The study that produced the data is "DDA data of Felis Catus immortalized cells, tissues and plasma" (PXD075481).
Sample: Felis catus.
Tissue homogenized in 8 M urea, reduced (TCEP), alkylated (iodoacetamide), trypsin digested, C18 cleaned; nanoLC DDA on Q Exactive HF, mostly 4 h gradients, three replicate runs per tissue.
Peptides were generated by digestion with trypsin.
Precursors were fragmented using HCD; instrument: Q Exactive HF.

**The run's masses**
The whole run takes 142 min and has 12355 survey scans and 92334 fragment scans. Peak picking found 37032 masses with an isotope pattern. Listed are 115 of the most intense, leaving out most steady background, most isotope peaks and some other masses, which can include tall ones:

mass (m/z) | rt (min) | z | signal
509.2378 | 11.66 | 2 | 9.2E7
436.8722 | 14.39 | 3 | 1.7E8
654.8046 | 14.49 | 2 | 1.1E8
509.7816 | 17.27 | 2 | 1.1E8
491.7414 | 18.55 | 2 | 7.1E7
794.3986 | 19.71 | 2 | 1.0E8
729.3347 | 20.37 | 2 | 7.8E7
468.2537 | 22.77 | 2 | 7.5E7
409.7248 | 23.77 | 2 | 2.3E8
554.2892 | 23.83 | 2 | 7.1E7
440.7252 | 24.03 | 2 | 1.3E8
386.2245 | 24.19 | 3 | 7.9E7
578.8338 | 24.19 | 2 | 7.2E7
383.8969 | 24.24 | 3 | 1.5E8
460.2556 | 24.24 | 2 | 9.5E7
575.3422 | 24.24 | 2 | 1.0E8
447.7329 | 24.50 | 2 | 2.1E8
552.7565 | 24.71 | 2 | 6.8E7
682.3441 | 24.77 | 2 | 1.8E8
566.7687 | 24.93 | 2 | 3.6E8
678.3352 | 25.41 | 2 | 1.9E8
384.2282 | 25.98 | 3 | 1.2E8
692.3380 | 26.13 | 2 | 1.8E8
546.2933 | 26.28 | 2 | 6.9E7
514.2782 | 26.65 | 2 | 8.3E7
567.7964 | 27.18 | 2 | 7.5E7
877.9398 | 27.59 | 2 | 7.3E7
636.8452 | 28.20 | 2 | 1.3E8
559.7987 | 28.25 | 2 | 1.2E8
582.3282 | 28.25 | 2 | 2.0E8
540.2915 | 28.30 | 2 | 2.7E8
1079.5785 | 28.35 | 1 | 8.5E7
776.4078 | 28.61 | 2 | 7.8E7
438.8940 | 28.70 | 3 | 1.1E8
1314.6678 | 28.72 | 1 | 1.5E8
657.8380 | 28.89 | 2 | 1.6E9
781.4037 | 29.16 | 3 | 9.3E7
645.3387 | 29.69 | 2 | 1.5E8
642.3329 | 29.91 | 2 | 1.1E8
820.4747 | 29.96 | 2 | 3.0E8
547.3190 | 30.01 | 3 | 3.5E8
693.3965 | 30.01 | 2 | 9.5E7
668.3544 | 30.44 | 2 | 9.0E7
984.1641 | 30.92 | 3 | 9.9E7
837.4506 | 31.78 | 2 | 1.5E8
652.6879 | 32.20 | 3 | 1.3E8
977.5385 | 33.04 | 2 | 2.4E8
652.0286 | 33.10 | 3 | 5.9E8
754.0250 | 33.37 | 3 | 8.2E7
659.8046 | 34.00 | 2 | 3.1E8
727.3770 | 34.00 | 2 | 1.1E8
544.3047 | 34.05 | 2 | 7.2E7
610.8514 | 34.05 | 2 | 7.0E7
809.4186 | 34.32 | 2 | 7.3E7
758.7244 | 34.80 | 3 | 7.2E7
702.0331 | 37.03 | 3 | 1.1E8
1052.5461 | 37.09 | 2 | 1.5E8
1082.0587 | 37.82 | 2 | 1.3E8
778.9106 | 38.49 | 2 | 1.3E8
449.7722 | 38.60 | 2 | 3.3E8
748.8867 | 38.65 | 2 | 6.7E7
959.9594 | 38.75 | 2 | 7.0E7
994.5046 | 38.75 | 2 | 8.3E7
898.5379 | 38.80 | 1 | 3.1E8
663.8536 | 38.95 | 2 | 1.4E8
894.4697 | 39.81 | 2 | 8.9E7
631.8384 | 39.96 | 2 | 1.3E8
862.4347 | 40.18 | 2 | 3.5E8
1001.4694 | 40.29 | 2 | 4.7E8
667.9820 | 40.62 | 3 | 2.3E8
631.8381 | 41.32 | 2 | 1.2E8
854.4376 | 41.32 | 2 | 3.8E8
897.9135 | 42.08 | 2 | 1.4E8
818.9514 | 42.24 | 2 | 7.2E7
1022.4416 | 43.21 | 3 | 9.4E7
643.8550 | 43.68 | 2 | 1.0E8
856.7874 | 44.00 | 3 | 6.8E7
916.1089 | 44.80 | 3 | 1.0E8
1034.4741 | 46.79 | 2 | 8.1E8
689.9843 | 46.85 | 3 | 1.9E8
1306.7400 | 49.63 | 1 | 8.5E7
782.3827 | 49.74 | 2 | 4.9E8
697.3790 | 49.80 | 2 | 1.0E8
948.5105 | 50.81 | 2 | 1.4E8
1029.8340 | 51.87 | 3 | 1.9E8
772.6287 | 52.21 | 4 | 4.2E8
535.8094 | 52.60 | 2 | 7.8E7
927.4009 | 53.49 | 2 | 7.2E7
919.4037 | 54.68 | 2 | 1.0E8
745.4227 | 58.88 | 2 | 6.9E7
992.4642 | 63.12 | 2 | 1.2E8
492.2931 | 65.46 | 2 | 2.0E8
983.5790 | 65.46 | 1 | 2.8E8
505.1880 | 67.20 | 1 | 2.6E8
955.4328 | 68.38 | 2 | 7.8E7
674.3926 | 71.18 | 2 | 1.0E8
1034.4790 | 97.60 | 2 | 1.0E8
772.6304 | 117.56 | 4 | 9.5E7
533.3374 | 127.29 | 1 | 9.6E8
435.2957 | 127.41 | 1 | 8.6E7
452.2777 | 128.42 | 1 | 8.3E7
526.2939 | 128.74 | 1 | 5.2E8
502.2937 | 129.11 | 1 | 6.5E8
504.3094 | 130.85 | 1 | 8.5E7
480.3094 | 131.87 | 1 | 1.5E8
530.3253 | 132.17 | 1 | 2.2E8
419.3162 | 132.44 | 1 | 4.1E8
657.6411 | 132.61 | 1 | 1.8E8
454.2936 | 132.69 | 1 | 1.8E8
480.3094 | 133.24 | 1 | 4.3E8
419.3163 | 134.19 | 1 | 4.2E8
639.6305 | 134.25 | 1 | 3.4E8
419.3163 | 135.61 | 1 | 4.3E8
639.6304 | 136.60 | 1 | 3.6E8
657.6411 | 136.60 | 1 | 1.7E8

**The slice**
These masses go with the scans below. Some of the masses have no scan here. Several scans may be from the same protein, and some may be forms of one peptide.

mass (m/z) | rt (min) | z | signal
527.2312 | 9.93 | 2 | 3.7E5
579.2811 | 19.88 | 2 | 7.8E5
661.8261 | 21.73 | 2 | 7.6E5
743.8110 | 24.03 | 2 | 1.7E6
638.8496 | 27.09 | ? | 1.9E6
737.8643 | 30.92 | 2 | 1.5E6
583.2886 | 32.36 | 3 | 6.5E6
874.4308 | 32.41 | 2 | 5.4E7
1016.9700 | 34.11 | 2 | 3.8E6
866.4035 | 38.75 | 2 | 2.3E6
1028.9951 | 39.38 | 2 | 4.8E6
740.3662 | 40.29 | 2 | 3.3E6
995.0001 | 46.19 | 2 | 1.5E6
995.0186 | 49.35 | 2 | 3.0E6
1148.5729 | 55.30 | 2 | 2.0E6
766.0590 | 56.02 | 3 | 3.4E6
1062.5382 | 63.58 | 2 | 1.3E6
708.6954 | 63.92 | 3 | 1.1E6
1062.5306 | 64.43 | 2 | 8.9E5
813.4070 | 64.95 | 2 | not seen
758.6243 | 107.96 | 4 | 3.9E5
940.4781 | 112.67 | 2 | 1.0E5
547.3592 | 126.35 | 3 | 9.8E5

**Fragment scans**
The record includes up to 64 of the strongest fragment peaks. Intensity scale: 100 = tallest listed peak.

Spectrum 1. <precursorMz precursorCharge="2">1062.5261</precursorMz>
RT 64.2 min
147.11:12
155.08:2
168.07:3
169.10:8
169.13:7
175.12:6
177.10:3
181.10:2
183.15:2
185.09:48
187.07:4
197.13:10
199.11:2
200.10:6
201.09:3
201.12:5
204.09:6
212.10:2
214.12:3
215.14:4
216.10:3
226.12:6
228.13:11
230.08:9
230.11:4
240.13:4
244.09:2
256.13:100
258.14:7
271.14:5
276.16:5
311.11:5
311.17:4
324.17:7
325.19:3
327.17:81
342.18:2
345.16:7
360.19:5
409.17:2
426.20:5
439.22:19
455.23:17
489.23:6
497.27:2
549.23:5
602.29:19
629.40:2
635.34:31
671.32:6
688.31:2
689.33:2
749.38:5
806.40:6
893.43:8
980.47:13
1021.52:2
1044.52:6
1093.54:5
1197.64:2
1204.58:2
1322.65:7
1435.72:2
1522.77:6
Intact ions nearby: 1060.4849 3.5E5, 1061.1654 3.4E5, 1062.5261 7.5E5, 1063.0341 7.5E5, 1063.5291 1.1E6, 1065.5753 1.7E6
Possible identities:
1. [Acetyl]-AAAAQFSLTQLSSGNPVYEK: 99%
Ion assignments: y1 = 147.11, int(PV-CO) = 169.13, b2 = 185.09, int(PV) = 197.13, int(AQ) = 200.10, int(SL) = 201.12, int(NP) = 212.10, int(AAA) = 214.12, int(LT) = 215.14, a3 = 228.13, int(TQ) = 230.11, b3 = 256.13, y2-H2O = 258.14, int(AAQ) = 271.14, y2 = 276.16, int(NPV) = 311.17, b4 = 327.17, int(AAAQ) = 342.18, int(PVY) = 360.19, y3 = 439.22, b5 = 455.23, int(PVYE) = 489.23, b6 = 602.29, y5 = 635.34, b7-H2O = 671.32, b7 = 689.33, y6 = 749.38, y7 = 806.40, y8 = 893.43, y9 = 980.47, y10 = 1093.54, y11-NH3 = 1204.58, y12 = 1322.65, y13 = 1435.72, y14 = 1522.77

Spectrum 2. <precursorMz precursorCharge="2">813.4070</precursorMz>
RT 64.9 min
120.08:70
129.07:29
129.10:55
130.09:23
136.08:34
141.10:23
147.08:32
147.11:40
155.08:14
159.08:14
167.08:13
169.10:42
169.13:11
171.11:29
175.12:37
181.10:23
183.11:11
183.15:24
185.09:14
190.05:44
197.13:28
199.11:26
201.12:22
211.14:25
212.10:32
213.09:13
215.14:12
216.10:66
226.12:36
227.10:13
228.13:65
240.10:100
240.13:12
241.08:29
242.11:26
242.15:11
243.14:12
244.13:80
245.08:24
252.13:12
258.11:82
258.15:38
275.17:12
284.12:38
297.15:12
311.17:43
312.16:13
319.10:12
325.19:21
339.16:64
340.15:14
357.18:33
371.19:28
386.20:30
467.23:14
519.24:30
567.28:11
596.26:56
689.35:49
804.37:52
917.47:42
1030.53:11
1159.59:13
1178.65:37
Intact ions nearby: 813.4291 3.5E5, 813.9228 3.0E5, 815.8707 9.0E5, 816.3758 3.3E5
Possible identities:
1. [Gln->pyro-Glu]-QQVQELLDGLDEQK: 99%
Ion assignments: y1-H2O = 129.10, y1-NH3 = 130.09, y1 = 147.11, a2 = 212.10, b2 = 240.10, y2-NH3 = 258.15, y2 = 275.17, a3 = 311.17, b3 = 339.16, int(VQE) = 357.18, int(QEL) = 371.19, y3-H2O = 386.20, b4 = 467.23, y4 = 519.24, b5 = 596.26, y6 = 689.35, y7 = 804.37, y8 = 917.47, y9 = 1030.53, y10 = 1159.59

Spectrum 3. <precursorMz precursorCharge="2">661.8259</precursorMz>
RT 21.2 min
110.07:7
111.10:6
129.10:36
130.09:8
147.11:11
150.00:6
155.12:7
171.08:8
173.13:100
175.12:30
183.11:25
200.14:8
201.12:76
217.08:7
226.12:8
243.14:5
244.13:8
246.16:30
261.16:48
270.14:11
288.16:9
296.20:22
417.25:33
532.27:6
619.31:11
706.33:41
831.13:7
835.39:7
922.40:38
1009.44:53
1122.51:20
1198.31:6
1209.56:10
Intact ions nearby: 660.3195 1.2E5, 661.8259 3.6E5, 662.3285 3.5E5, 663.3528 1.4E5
Possible identities:
1. ISLSSESSN[Deamidated]GVNK: 99%
Ion assignments: y1-H2O = 129.10, y1-NH3 = 130.09, y1 = 147.11, a2 = 173.13, b2-H2O = 183.11, b2 = 201.12, int(SE) = 217.08, y2-NH3 = 244.13, y2 = 261.16, int(SLS-H2O) = 270.14, int(SLS) = 288.16, b3-H2O = 296.20, y4 = 417.25, y5 = 532.27, y6 = 619.31, y7 = 706.33, y8 = 835.39, y9 = 922.40, y10 = 1009.44, y11 = 1122.51, y12 = 1209.56

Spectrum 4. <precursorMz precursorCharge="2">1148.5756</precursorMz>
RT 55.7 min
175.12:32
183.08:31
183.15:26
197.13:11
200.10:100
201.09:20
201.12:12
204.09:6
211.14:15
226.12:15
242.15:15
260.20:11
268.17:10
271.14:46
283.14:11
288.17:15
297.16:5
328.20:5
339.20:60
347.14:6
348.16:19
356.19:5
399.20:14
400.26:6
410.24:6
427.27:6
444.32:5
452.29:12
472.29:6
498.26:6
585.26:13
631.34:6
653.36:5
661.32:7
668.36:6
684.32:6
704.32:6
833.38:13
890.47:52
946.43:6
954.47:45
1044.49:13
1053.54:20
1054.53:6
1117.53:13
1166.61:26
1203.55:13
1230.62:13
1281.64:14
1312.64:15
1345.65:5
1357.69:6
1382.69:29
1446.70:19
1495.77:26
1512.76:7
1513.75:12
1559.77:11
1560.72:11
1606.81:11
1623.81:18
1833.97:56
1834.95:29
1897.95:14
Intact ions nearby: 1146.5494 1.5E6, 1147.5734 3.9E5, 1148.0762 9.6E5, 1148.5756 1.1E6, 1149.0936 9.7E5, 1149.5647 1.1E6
Possible identities:
1. AQAQPIQLTDLYPGM[Oxidation]TYTLR: 99%
Ion assignments: y1 = 175.12, b2-NH3 = 183.08, b2 = 200.10, b3 = 271.14, int(AQP) = 297.16, int(QPI) = 339.20, b4 = 399.20, int(AQPI) = 410.24, int(PIQL) = 452.29, y5 = 653.36, int(PIQLTD) = 668.36, y8-CH4SO = 890.47, y8 = 954.47, y9-CH4SO = 1053.54, y9 = 1117.53, y10-CH4SO = 1166.61, y10 = 1230.62, y11 = 1345.65, y12-CH4SO = 1382.69, y12 = 1446.70, y13 = 1559.77, y16-CH4SO = 1833.97

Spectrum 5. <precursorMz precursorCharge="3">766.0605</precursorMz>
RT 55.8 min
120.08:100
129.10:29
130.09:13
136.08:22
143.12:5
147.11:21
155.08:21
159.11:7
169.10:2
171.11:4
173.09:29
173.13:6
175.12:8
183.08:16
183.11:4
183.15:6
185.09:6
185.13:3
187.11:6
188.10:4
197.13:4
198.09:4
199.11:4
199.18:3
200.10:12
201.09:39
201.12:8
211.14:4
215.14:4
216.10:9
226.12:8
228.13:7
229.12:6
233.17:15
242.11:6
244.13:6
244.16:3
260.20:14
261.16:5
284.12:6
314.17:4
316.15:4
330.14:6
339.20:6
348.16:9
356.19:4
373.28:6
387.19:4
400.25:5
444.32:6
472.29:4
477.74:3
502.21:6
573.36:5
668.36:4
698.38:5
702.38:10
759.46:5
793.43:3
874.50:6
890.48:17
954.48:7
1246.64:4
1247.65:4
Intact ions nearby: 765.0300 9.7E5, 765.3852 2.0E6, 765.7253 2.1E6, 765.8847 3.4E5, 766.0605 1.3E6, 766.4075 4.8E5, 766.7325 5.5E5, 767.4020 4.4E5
The same neutral mass as scan 4, at another charge and at about the same time. The peaks in common include scan 4's b2, y1 and y8.
Possible identities:
1. AQAQPIQLTDLYPGM[Oxidation]TYTLR: 60%
2. none of these: 40%
Ion assignments: imm Y = 136.08, y1 = 175.12, b2-NH3 = 183.08, b2 = 200.10, y8^2 = 477.74, y7-CH4SO = 793.43, y8-CH4SO = 890.48, y8 = 954.48

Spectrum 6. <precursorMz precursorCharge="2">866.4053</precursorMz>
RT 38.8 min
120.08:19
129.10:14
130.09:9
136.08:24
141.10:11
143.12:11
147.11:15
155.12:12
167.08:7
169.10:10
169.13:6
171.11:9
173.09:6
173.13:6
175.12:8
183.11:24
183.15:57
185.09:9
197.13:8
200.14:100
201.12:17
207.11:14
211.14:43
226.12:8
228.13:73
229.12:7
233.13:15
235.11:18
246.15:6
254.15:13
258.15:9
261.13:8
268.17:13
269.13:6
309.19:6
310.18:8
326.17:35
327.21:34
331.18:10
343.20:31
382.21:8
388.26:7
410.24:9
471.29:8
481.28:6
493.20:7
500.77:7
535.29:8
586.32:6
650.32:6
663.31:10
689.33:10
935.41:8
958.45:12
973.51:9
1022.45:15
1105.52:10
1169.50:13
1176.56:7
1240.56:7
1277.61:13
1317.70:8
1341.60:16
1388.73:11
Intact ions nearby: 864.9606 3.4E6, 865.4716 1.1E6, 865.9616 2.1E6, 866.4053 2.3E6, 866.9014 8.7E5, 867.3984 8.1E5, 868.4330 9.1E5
Possible identities:
1. NLVTAFSSM[Oxidation]DDM[Oxidation]LQK: 90%
Ion assignments: imm F = 120.08, y1-H2O = 129.10, y1-NH3 = 130.09, y1 = 147.11, a2 = 200.14, b2 = 228.13, y2-NH3 = 258.15, b3-H2O = 309.19, b3-NH3 = 310.18, y3 = 388.26, b4-H2O = 410.24, y4-CH4SO = 471.29, b5-H2O = 481.28, y4 = 535.29, y5-CH4SO = 586.32, y5 = 650.32, y8-CH4SO = 935.41, y9-CH4SO = 1022.45, y11-CH4SO = 1240.56, y12-CH4SO = 1341.60

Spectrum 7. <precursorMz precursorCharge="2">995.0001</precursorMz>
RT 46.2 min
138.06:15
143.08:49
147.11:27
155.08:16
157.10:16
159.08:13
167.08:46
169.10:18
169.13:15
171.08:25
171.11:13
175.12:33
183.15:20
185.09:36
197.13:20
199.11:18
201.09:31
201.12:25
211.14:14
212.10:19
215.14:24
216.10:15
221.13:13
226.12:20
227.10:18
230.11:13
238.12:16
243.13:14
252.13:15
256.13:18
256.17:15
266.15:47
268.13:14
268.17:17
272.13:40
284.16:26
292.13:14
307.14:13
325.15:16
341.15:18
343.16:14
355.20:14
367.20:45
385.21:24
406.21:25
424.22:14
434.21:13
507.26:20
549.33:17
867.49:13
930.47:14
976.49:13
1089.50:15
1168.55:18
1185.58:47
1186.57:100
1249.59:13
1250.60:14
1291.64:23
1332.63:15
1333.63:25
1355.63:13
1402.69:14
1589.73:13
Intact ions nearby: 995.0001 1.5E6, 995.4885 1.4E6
Possible identities:
1. AASGFISPLSAEC[Carbamidomethyl]M[Oxidation]LQYK: 55%
2. SAPSVTLFPPSNEELSANK selected as M+1: 20%
3. none of these: 25%
The fragments do not clearly separate these candidates.
Ion assignments for the leading candidate: b2 = 143.08, y1 = 147.11, b3-H2O = 212.10, b3 = 230.11, a5 = 406.21, b5 = 434.21, y11-CH4SO = 1291.64, y11 = 1355.63

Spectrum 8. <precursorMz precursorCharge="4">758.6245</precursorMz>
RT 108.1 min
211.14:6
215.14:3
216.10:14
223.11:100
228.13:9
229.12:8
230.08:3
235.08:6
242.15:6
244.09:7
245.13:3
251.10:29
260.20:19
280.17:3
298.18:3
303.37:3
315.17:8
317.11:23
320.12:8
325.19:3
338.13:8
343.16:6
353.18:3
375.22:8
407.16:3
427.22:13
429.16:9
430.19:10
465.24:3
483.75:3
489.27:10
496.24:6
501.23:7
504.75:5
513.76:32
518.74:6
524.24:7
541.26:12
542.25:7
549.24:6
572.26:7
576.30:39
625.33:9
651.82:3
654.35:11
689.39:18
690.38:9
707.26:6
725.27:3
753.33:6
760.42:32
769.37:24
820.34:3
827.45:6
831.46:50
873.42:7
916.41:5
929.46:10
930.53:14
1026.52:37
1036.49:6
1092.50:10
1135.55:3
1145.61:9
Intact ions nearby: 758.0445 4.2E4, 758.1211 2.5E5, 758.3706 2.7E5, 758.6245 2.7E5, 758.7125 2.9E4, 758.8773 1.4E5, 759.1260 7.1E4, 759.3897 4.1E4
Possible identities:
1. SYSSSSGSLM[Oxidation]PSLENLDLSQVAAISNDLK selected as M+2: 70%
2. SYSSSSGSLM[Oxidation]PSLEN[Deamidated]LDLSQVAAISNDLK selected as M+1: 15%
3. SYSSSSGSLMP[Oxidation]SLENLDLSQVAAISNDLK selected as M+2: 5%
Ion assignments for the leading candidate: int(SQ) = 216.10, a2 = 223.11, int(NL) = 228.13, int(LD) = 229.12, int(ND) = 230.08, int(VAA) = 242.15, int(EN) = 244.09, b2 = 251.10, y2 = 260.20, int(PSL-H2O) = 280.17, int(PSL) = 298.18, int(SQV) = 315.17, int(SND) = 317.11, b3-H2O = 320.12, b3 = 338.13, int(NLD) = 343.16, y3 = 375.22, b4-H2O = 407.16, int(PSLE) = 427.22, int(ISND) = 430.19, y4 = 489.27, int(PSLEN) = 541.26, y5 = 576.30, y6 = 689.39, b8-H2O = 725.27, y7 = 760.42, y8 = 831.46, y9 = 930.53, y11 = 1145.61

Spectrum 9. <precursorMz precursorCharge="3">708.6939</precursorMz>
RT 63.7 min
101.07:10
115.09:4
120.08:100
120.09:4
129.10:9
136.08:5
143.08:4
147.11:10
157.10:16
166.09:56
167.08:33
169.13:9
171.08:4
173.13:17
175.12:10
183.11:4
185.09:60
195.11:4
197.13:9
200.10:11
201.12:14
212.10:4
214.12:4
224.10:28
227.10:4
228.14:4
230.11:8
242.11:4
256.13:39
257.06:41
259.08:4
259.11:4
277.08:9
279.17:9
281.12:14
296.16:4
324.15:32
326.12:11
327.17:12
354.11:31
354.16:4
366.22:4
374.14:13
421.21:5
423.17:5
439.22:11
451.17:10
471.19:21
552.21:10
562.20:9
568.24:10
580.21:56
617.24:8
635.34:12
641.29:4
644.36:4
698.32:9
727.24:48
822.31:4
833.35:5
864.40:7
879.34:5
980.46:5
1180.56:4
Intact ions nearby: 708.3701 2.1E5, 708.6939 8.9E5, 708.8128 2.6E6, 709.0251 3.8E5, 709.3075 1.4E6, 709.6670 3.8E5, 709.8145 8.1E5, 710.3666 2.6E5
The same neutral mass as scan 1, in a different charge state. The peaks in common include scan 1's b2, b3, b4, y1, y3, y5 and y9.
Possible identities:
1. [Acetyl]-AAAAQFSLTQLSSGNPVYEK: 90%
Ion assignments: imm Q = 101.07, imm F = 120.08, y1-H2O = 129.10, imm Y = 136.08, y1 = 147.11, a2 = 157.10, b2-H2O = 167.08, b2 = 185.09, int(AAA) = 214.12, a3 = 228.14, b3 = 256.13, int(SGN) = 259.11, b4 = 327.17, y3-H2O = 421.21, y3 = 439.22, y5 = 635.34, y9 = 980.46

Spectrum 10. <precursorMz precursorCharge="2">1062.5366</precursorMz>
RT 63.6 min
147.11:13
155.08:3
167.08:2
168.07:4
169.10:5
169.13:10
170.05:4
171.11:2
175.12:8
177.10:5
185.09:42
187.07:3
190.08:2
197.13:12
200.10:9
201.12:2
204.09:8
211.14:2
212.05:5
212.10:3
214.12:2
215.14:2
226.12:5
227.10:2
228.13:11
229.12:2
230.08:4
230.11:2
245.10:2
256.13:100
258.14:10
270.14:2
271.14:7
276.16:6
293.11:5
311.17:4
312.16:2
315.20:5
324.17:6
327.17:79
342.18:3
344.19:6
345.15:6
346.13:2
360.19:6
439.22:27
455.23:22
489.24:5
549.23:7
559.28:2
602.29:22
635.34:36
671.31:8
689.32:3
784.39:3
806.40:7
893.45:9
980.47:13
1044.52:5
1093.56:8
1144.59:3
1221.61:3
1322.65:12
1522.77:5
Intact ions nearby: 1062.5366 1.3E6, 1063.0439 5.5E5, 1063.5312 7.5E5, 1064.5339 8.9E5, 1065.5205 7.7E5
The same neutral mass as scan 9, at another charge and at about the same time. The peaks in common include scan 9's b2, b3, b4, y1, y3, y5 and y9.
Possible identities:
1. [Acetyl]-AAAAQFSLTQLSSGNPVYEK: 99%
Ion assignments: y1 = 147.11, b2-H2O = 167.08, int(PV-CO) = 169.13, b2 = 185.09, int(PV) = 197.13, int(AQ) = 200.10, int(SL) = 201.12, int(NP) = 212.10, int(AAA) = 214.12, int(LT) = 215.14, a3 = 228.13, int(TQ) = 230.11, b3 = 256.13, y2-H2O = 258.14, int(AAQ) = 271.14, y2 = 276.16, int(YE) = 293.11, int(NPV) = 311.17, b4 = 327.17, int(AAAQ) = 342.18, int(SSGN) = 346.13, int(PVY) = 360.19, y3 = 439.22, b5 = 455.23, int(PVYE) = 489.24, b6 = 602.29, y5 = 635.34, b7-H2O = 671.31, b7 = 689.32, y7 = 806.40, y8 = 893.45, y9 = 980.47, y10 = 1093.56, b11 = 1144.59, y11 = 1221.61, y12 = 1322.65, y14 = 1522.77

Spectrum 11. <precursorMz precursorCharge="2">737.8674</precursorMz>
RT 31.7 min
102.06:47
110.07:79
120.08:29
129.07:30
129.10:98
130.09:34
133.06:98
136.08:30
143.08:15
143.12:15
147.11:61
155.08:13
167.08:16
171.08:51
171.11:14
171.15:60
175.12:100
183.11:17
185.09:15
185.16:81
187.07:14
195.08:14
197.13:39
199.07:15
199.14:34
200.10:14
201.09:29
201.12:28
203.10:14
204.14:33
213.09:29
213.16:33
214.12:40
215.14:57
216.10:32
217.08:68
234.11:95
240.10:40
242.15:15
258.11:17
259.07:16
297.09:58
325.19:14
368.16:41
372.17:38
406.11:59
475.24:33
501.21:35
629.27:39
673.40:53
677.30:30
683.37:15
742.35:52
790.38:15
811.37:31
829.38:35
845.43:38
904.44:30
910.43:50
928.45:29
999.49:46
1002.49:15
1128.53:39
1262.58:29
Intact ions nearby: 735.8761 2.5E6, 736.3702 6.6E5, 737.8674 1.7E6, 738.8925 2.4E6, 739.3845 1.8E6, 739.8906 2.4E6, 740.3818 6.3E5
Possible identities:
1. LVTEQNLSDNWR: 90%
Ion assignments: imm E = 102.06, y1 = 175.12, a2 = 185.16, b2 = 213.16, y3 = 475.24, y5 = 677.30, y6 = 790.38, y10 = 1262.58

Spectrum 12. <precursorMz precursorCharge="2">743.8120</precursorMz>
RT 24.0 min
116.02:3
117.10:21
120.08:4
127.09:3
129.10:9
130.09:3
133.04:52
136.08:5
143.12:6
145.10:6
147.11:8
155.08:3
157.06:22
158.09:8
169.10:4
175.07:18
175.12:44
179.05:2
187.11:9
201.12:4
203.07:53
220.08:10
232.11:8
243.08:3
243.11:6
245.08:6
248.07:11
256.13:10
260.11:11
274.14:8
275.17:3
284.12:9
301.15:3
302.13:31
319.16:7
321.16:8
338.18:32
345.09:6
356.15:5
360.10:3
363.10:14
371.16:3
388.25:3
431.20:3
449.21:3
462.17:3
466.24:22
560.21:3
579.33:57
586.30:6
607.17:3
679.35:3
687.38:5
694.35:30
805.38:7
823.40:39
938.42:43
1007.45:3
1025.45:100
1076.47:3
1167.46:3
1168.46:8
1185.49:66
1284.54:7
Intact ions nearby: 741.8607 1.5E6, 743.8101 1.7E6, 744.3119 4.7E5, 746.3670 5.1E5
Possible identities:
1. SDVC[Carbamidomethyl]SDEDLQYR: 99%
Ion assignments: imm C(cam) = 133.04, imm Y = 136.08, y1-NH3 = 158.09, a2 = 175.07, y1 = 175.12, b2 = 203.07, int(C[Carbamidomethyl]S-CO) = 220.08, int(VC[Carbamidomethyl]-CO) = 232.11, int(DE) = 245.08, int(C[Carbamidomethyl]S) = 248.07, int(VC[Carbamidomethyl]) = 260.11, a3 = 274.14, b3-H2O = 284.12, b3 = 302.13, y2-NH3 = 321.16, y2 = 338.18, int(C[Carbamidomethyl]SD-H2O) = 345.09, int(DED) = 360.10, int(C[Carbamidomethyl]SD) = 363.10, y3-NH3 = 449.21, b4 = 462.17, y3 = 466.24, y4 = 579.33, y5 = 694.35, y6 = 823.40, y7 = 938.42, y8-H2O = 1007.45, y8 = 1025.45, y9-H2O = 1167.46, y9-NH3 = 1168.46, y9 = 1185.49, y10 = 1284.54

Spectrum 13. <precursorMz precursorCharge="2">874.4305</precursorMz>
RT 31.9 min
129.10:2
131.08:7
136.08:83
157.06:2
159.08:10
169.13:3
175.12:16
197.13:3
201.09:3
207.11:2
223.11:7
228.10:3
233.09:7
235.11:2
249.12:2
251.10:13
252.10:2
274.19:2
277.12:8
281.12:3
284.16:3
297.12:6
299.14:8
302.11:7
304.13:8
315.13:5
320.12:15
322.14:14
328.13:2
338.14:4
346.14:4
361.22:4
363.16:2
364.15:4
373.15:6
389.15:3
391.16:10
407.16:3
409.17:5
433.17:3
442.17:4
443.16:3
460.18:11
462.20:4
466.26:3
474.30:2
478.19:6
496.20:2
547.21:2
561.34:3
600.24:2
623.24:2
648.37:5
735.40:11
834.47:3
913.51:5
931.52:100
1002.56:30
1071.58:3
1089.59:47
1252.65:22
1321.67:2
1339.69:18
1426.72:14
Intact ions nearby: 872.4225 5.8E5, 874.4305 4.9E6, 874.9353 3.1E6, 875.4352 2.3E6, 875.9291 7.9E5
Possible identities:
1. SAYSSYSAPVSSSLSVR: 99%
Ion assignments: a2 = 131.08, imm Y = 136.08, b2 = 159.08, int(PV-CO) = 169.13, y1 = 175.12, int(PV) = 197.13, int(AY-CO) = 207.11, int(YS-CO) = 223.11, int(YS-H2O) = 233.09, int(AY) = 235.11, int(YS) = 251.10, y2 = 274.19, int(PVS) = 284.16, b3-H2O = 304.13, int(YSS-H2O) = 320.12, b3 = 322.14, int(YSS) = 338.14, y3 = 361.22, b4-H2O = 391.16, b4 = 409.17, y9^2 = 466.26, y4 = 474.30, b5-H2O = 478.19, b5 = 496.20, y5 = 561.34, y6 = 648.37, y7 = 735.40, y8 = 834.47, y9-H2O = 913.51, y9 = 931.52, y10 = 1002.56, y11-H2O = 1071.58, y11 = 1089.59, y12 = 1252.65, y13-H2O = 1321.67, y13 = 1339.69, y14 = 1426.72

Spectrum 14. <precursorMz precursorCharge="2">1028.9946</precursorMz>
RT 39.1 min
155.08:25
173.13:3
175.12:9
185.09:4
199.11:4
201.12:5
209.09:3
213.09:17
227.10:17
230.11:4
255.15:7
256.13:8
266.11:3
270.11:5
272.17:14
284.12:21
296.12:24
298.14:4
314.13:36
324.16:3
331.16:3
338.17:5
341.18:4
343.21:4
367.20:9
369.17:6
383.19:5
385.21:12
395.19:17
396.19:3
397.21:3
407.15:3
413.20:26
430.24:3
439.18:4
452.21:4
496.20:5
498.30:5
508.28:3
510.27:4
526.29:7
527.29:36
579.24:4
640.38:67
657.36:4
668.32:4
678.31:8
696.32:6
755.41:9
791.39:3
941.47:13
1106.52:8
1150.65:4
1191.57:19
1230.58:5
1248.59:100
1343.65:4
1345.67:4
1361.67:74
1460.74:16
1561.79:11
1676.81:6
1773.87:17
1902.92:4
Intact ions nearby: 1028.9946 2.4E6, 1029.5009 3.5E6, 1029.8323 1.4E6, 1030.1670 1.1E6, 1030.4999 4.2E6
Possible identities:
1. GPEPDTVIGYSGEDLPSAPR: 99%
Ion assignments: b2 = 155.08, int(TV-CO) = 173.13, y1 = 175.12, int(PS) = 185.09, int(PE-CO) = 199.11, int(TV) = 201.12, int(PE-H2O) = 209.09, int(PD) = 213.09, int(PE) = 227.10, y2-NH3 = 255.15, a3 = 256.13, b3-H2O = 266.11, y2 = 272.17, b3 = 284.12, int(PDT-H2O) = 296.12, int(PDT) = 314.13, int(PEP) = 324.16, y3 = 343.21, int(PDTV) = 413.20, y4 = 430.24, int(PEPD) = 439.18, b5 = 496.20, y5-NH3 = 510.27, int(PDTVI) = 526.29, y5 = 527.29, b6-H2O = 579.24, y6 = 640.38, a7 = 668.32, b7-H2O = 678.31, b7 = 696.32, y7 = 755.41, b8-H2O = 791.39, y9 = 941.47, y11 = 1191.57, y12-H2O = 1230.58, y12 = 1248.59, y13-H2O = 1343.65, y13 = 1361.67, y14 = 1460.74, y15 = 1561.79, y16 = 1676.81, y17 = 1773.87, y18 = 1902.92

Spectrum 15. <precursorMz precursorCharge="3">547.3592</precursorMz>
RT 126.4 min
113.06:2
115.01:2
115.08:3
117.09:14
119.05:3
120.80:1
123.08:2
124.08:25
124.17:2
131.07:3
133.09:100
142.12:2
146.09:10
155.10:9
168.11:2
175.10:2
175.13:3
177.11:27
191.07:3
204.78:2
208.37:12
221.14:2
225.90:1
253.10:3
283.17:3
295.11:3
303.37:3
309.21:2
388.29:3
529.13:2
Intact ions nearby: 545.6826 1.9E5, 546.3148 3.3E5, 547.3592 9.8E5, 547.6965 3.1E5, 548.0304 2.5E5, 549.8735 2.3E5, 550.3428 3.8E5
Possible identities: no peptide assigned

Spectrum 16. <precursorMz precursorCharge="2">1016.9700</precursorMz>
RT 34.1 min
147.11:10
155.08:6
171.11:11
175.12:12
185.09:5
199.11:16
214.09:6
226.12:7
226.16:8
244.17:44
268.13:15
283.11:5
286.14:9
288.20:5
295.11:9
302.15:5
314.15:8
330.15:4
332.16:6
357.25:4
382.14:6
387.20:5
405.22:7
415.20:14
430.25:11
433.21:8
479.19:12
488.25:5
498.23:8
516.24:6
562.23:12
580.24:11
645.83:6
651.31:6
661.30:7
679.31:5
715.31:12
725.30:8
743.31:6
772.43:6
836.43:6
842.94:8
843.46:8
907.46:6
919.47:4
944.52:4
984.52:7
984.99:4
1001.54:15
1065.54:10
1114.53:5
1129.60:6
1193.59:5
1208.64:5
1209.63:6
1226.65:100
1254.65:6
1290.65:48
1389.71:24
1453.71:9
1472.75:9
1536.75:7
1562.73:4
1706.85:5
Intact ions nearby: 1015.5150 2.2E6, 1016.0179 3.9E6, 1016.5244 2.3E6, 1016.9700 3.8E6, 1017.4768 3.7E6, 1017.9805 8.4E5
Possible identities:
1. TPSFM[Oxidation]YPQGTASSQM[Oxidation]VLR: 99%
Ion assignments: a2 = 171.11, y1 = 175.12, b2 = 199.11, b3-H2O = 268.13, b3 = 286.14, y2 = 288.20, int(PSF-H2O) = 314.15, int(PSF) = 332.16, int(SFM[Oxidation]) = 382.14, a4 = 405.22, b4-H2O = 415.20, b4 = 433.21, int(PSFM[Oxidation]) = 479.19, int(QM[Oxidation]VL) = 488.25, b5-CH4SO = 516.24, b5-H2O = 562.23, b5 = 580.24, y12^2 = 645.83, b6-CH4SO = 679.31, a6 = 715.31, b6-H2O = 725.30, b6 = 743.31, y7-CH4SO = 772.43, y7 = 836.43, y8-CH4SO = 843.46, y8 = 907.46, y9-CH4SO = 944.52, y10-CH4SO = 1001.54, y10 = 1065.54, y11-CH4SO = 1129.60, y11 = 1193.59, y12-CH4SO = 1226.65, y12 = 1290.65, y13-CH4SO = 1389.71, y13 = 1453.71, y14-CH4SO = 1536.75

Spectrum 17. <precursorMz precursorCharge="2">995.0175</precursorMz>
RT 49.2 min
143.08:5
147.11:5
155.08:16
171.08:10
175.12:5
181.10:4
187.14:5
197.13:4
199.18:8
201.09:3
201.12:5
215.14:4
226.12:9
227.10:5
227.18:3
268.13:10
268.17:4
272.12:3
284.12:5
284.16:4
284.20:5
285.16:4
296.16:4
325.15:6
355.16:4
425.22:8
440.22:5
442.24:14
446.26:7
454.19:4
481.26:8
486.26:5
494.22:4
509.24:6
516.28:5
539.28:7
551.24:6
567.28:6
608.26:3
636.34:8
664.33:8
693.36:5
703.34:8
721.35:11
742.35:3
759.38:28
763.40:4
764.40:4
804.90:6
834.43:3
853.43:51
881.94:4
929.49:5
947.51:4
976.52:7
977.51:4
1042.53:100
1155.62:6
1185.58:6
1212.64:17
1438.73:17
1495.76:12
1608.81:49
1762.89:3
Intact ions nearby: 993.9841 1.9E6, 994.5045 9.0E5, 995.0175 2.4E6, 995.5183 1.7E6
Possible identities:
1. LIGPP[Oxidation]GPEGIP[Oxidation]GLP[Oxidation]GFP[Oxidation]GPR: 70%
2. none of these: 30%
Ion assignments: int(P[Oxidation]G-CO) = 143.08, int(GP) = 155.08, int(P[Oxidation]G) = 171.08, y1 = 175.12, a2 = 199.18, int(PE) = 227.10, b2 = 227.18, int(GPP[Oxidation]) = 268.13, int(IGP) = 268.17, int(GPE) = 284.12, int(GIP[Oxidation]) = 284.16, b3 = 284.20, int(GPP[Oxidation]G) = 325.15, y4-NH3 = 425.22, y4 = 442.24, int(PP[Oxidation]GPEG) = 551.24, int(P[Oxidation]GPEGI) = 567.28, y7-NH3 = 742.35, y7 = 759.38, y16^2 = 804.90, y17^2 = 853.43, y18^2 = 881.94, y9 = 929.49, y10 = 1042.53, y11 = 1155.62, y12 = 1212.64, y14 = 1438.73, y15 = 1495.76, y16 = 1608.81, y18 = 1762.89

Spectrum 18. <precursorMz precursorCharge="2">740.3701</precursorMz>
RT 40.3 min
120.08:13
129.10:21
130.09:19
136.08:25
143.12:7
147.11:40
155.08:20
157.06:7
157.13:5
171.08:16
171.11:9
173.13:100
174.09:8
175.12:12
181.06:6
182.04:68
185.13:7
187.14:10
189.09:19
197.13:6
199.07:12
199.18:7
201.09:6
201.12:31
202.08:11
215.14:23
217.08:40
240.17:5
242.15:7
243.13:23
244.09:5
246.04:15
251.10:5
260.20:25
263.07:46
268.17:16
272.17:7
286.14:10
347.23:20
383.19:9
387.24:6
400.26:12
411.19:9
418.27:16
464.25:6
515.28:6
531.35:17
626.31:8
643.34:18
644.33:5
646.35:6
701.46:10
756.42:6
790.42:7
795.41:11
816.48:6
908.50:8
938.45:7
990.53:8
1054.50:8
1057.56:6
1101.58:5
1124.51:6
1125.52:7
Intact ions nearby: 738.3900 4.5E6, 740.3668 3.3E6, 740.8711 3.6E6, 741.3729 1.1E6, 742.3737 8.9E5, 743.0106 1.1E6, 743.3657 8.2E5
Possible identities:
1. SLNSDM[Oxidation]DGILASLK: 99%
Ion assignments: y1-H2O = 129.10, y1-NH3 = 130.09, y1 = 147.11, a2 = 173.13, b2 = 201.12, y2 = 260.20, int(DGI) = 286.14, y3 = 347.23, y4-H2O = 400.26, y4 = 418.27, y5 = 531.35, y7 = 701.46, y8 = 816.48, y11-CH4SO = 1101.58

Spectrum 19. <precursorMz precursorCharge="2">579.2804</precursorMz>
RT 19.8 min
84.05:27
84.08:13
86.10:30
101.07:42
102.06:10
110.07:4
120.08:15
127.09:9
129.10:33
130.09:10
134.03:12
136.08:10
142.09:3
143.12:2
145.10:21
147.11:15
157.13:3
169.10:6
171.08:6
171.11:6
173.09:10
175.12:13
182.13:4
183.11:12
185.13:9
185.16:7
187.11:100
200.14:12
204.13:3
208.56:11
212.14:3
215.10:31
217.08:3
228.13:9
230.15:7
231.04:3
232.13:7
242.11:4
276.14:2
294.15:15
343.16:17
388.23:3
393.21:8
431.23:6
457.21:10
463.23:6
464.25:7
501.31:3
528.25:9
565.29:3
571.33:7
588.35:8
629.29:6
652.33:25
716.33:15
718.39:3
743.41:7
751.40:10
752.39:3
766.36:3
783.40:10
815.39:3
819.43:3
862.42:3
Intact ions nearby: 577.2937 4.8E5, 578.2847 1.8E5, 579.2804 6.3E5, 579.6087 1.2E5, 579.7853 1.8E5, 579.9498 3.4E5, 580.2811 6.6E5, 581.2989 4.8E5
Possible identities:
1. DVQVSTAYM[Oxidation]K: 99%
Ion assignments: imm Q-NH3 = 84.05, imm K-NH3 = 84.08, imm Q = 101.07, y1-H2O = 129.10, y1-NH3 = 130.09, imm Y = 136.08, y1 = 147.11, a2 = 187.11, b2 = 215.10, y2-CH4SO = 230.15, y2-H2O = 276.14, y2 = 294.15, b3 = 343.16, y3-CH4SO = 393.21, y3 = 457.21, y8-H2O^2 = 463.23, y4-CH4SO = 464.25, y4 = 528.25, y5-CH4SO = 565.29, y5 = 629.29, y6-CH4SO = 652.33, y6 = 716.33, y7-CH4SO = 751.40, y7 = 815.39

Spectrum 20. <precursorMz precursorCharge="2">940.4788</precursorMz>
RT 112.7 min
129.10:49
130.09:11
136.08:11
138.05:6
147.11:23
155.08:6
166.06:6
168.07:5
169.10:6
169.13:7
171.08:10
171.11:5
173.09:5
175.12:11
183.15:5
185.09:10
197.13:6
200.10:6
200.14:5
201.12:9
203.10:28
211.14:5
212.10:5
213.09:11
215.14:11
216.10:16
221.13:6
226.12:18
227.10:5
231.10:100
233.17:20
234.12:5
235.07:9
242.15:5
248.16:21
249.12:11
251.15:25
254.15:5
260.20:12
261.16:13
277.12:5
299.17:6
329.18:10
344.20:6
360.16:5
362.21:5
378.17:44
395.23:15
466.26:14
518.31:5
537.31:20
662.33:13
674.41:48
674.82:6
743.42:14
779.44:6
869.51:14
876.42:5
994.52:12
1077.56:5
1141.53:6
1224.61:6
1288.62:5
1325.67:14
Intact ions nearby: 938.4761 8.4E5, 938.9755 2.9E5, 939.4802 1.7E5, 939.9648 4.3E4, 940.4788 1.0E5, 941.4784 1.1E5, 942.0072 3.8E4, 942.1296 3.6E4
Possible identities:
1. TEFLTFM[Oxidation]NTELAAFTK: 99%
Ion assignments: y1-H2O = 129.10, y1-NH3 = 130.09, y1 = 147.11, a2 = 203.10, b2-H2O = 213.09, b2 = 231.10, y2 = 248.16, int(FLT-H2O) = 344.20, b3-H2O = 360.16, int(FLT) = 362.21, b3 = 378.17, y3 = 395.23, y4 = 466.26, y5 = 537.31, y7 = 779.44, y9 = 994.52, y10-CH4SO = 1077.56, y10 = 1141.53, y11 = 1288.62, y12-CH4SO = 1325.67

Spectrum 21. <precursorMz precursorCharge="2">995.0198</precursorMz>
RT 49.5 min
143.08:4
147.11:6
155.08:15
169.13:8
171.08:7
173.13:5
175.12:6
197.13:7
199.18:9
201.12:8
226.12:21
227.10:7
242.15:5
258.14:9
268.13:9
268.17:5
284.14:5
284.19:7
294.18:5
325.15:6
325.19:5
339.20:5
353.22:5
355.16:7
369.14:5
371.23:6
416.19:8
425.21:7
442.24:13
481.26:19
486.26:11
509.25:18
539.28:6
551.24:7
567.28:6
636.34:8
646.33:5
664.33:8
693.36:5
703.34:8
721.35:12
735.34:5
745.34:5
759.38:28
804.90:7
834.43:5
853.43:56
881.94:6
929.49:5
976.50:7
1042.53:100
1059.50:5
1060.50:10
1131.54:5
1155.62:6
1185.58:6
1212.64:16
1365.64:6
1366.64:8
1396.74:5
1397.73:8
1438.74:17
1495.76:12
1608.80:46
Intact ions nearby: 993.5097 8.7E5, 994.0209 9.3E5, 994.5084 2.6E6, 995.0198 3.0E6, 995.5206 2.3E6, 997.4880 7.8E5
Possible identities:
1. LIGPP[Oxidation]GPEGIP[Oxidation]GLP[Oxidation]GFP[Oxidation]GPR: 70%
2. none of these: 30%
Ion assignments: int(P[Oxidation]G-CO) = 143.08, int(GP) = 155.08, int(P[Oxidation]G) = 171.08, y1 = 175.12, a2 = 199.18, int(GPP[Oxidation]) = 268.13, int(IGP) = 268.17, b3 = 284.19, int(GPP[Oxidation]G) = 325.15, y4-NH3 = 425.21, y4 = 442.24, int(P[Oxidation]GPEGI) = 567.28, y6 = 646.33, y7 = 759.38, y16^2 = 804.90, b9 = 834.43, y17^2 = 853.43, y18^2 = 881.94, y9 = 929.49, y10 = 1042.53, y11 = 1155.62, y12 = 1212.64, y14 = 1438.74, y15 = 1495.76, y16 = 1608.80

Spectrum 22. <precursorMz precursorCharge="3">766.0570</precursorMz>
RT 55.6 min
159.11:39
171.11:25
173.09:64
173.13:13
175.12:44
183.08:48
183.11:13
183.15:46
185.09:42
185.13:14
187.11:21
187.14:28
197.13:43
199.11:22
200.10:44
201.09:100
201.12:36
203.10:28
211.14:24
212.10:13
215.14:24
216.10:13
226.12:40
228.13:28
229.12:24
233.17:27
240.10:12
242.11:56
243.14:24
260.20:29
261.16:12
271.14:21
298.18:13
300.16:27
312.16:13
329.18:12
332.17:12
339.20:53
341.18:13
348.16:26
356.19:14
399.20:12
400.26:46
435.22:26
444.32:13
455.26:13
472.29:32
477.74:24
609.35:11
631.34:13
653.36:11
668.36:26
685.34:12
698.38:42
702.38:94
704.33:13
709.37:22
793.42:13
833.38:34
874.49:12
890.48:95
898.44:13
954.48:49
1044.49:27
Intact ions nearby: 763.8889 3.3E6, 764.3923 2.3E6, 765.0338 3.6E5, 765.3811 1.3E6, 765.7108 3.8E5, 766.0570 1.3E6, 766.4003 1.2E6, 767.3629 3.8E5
The same neutral mass as scan 4, at another charge and at about the same time. Shared peaks include scan 4's b2, b3, b4, y1, y5 and y8.
Possible identities:
1. AQAQPIQLTDLYPGM[Oxidation]TYTLR: 90%
Ion assignments: y1 = 175.12, b2-NH3 = 183.08, b2 = 200.10, b3 = 271.14, b4 = 399.20, y8^2 = 477.74, b6 = 609.35, y5 = 653.36, y7-CH4SO = 793.42, y8-CH4SO = 890.48, y8 = 954.48

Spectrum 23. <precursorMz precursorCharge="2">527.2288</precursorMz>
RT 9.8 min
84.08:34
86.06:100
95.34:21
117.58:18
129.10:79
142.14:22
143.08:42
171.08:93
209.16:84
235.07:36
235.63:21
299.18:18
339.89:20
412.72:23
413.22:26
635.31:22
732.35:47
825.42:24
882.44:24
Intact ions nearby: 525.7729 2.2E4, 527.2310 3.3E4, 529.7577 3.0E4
Possible identities:
1. M[Oxidation]SSPTETER: 90%
Ion assignments: b2-CH4SO = 171.08, b2 = 235.07, y5 = 635.31, y6 = 732.35

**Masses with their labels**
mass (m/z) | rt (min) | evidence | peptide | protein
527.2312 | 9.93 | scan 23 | M[Oxidation]SSPTETER | S100A11
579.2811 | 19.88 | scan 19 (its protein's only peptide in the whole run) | DVQVSTAYM[Oxidation]K | TPD52L2 (rests on one peptide)
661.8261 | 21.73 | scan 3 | ISLSSESSN[Deamidated]GVNK | PYGL
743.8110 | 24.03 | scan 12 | SDVC[Carbamidomethyl]SDEDLQYR | HADHA
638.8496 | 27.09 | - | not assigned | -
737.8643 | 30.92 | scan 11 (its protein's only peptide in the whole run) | LVTEQNLSDNWR | Low molecular weight phosphotyrosine protein phosphatase (A0ABI7VQE3) (rests on one peptide)
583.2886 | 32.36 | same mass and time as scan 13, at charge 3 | SAYSSYSAPVSSSLSVR | NEFL
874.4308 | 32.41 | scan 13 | SAYSSYSAPVSSSLSVR | NEFL
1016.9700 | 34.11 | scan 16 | TPSFM[Oxidation]YPQGTASSQM[Oxidation]VLR | NFASC
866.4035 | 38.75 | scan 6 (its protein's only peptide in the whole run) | NLVTAFSSM[Oxidation]DDM[Oxidation]LQK | COL15A1 (rests on one peptide)
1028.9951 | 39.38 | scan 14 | GPEPDTVIGYSGEDLPSAPR | NFASC
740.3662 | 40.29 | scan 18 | SLNSDM[Oxidation]DGILASLK | HADHA
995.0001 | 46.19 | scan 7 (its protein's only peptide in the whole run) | AASGFISPLSAEC[Carbamidomethyl]M[Oxidation]LQYK (uncertain) | PPP1R21, if the peptide is right (rests on one peptide)
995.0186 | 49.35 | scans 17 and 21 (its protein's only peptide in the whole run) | LIGPP[Oxidation]GPEGIP[Oxidation]GLP[Oxidation]GFP[Oxidation]GPR (uncertain) | COL15A1, if the peptide is right (rests on one peptide)
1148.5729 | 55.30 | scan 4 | AQAQPIQLTDLYPGM[Oxidation]TYTLR | NFASC
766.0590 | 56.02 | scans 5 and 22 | AQAQPIQLTDLYPGM[Oxidation]TYTLR | NFASC
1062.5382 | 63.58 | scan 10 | [Acetyl]-AAAAQFSLTQLSSGNPVYEK | EPS15
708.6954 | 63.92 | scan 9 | [Acetyl]-AAAAQFSLTQLSSGNPVYEK | EPS15
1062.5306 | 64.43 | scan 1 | [Acetyl]-AAAAQFSLTQLSSGNPVYEK | EPS15
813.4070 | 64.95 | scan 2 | [Gln->pyro-Glu]-QQVQELLDGLDEQK | EPS15
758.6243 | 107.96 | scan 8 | SYSSSSGSLM[Oxidation]PSLENLDLSQVAAISNDLK selected as M+2 (modification uncertain) | NEFL
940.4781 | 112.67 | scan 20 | TEFLTFM[Oxidation]NTELAAFTK | S100A11
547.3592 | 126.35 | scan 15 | not assigned | -

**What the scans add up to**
- Scans 1, 2, 9 and 10: 2 peptides of Epidermal growth factor receptor pathway substrate 15 (EPS15, A0ABI7Z131). These scans cover residues 2-21 and 429-442 of its 939 residues.
- Scans 4, 14, 16 and 22: 3 peptides of Neurofascin (NFASC, A0ABI7YDU5). These scans cover residues 445-462, 1012-1031 and 1261-1280 of its 1444 residues. Scan 5 may belong here too.
- Scans 8 and 13: 2 peptides of Neurofilament light polypeptide (NEFL, A0ABI7YWN3). These scans cover residues 59-75 and 77-105 of its 564 residues.
- Scans 12 and 18: 2 peptides of enoyl-CoA hydratase (HADHA, A0ABI7XMS2). These scans cover residues 647-660 and 665-676 of its 791 residues.
- Scans 20 and 23: 2 peptides of Protein S100 (S100A11, A0ABI7ZF55). These scans cover residues 4-12 and 37-52 of its 104 residues.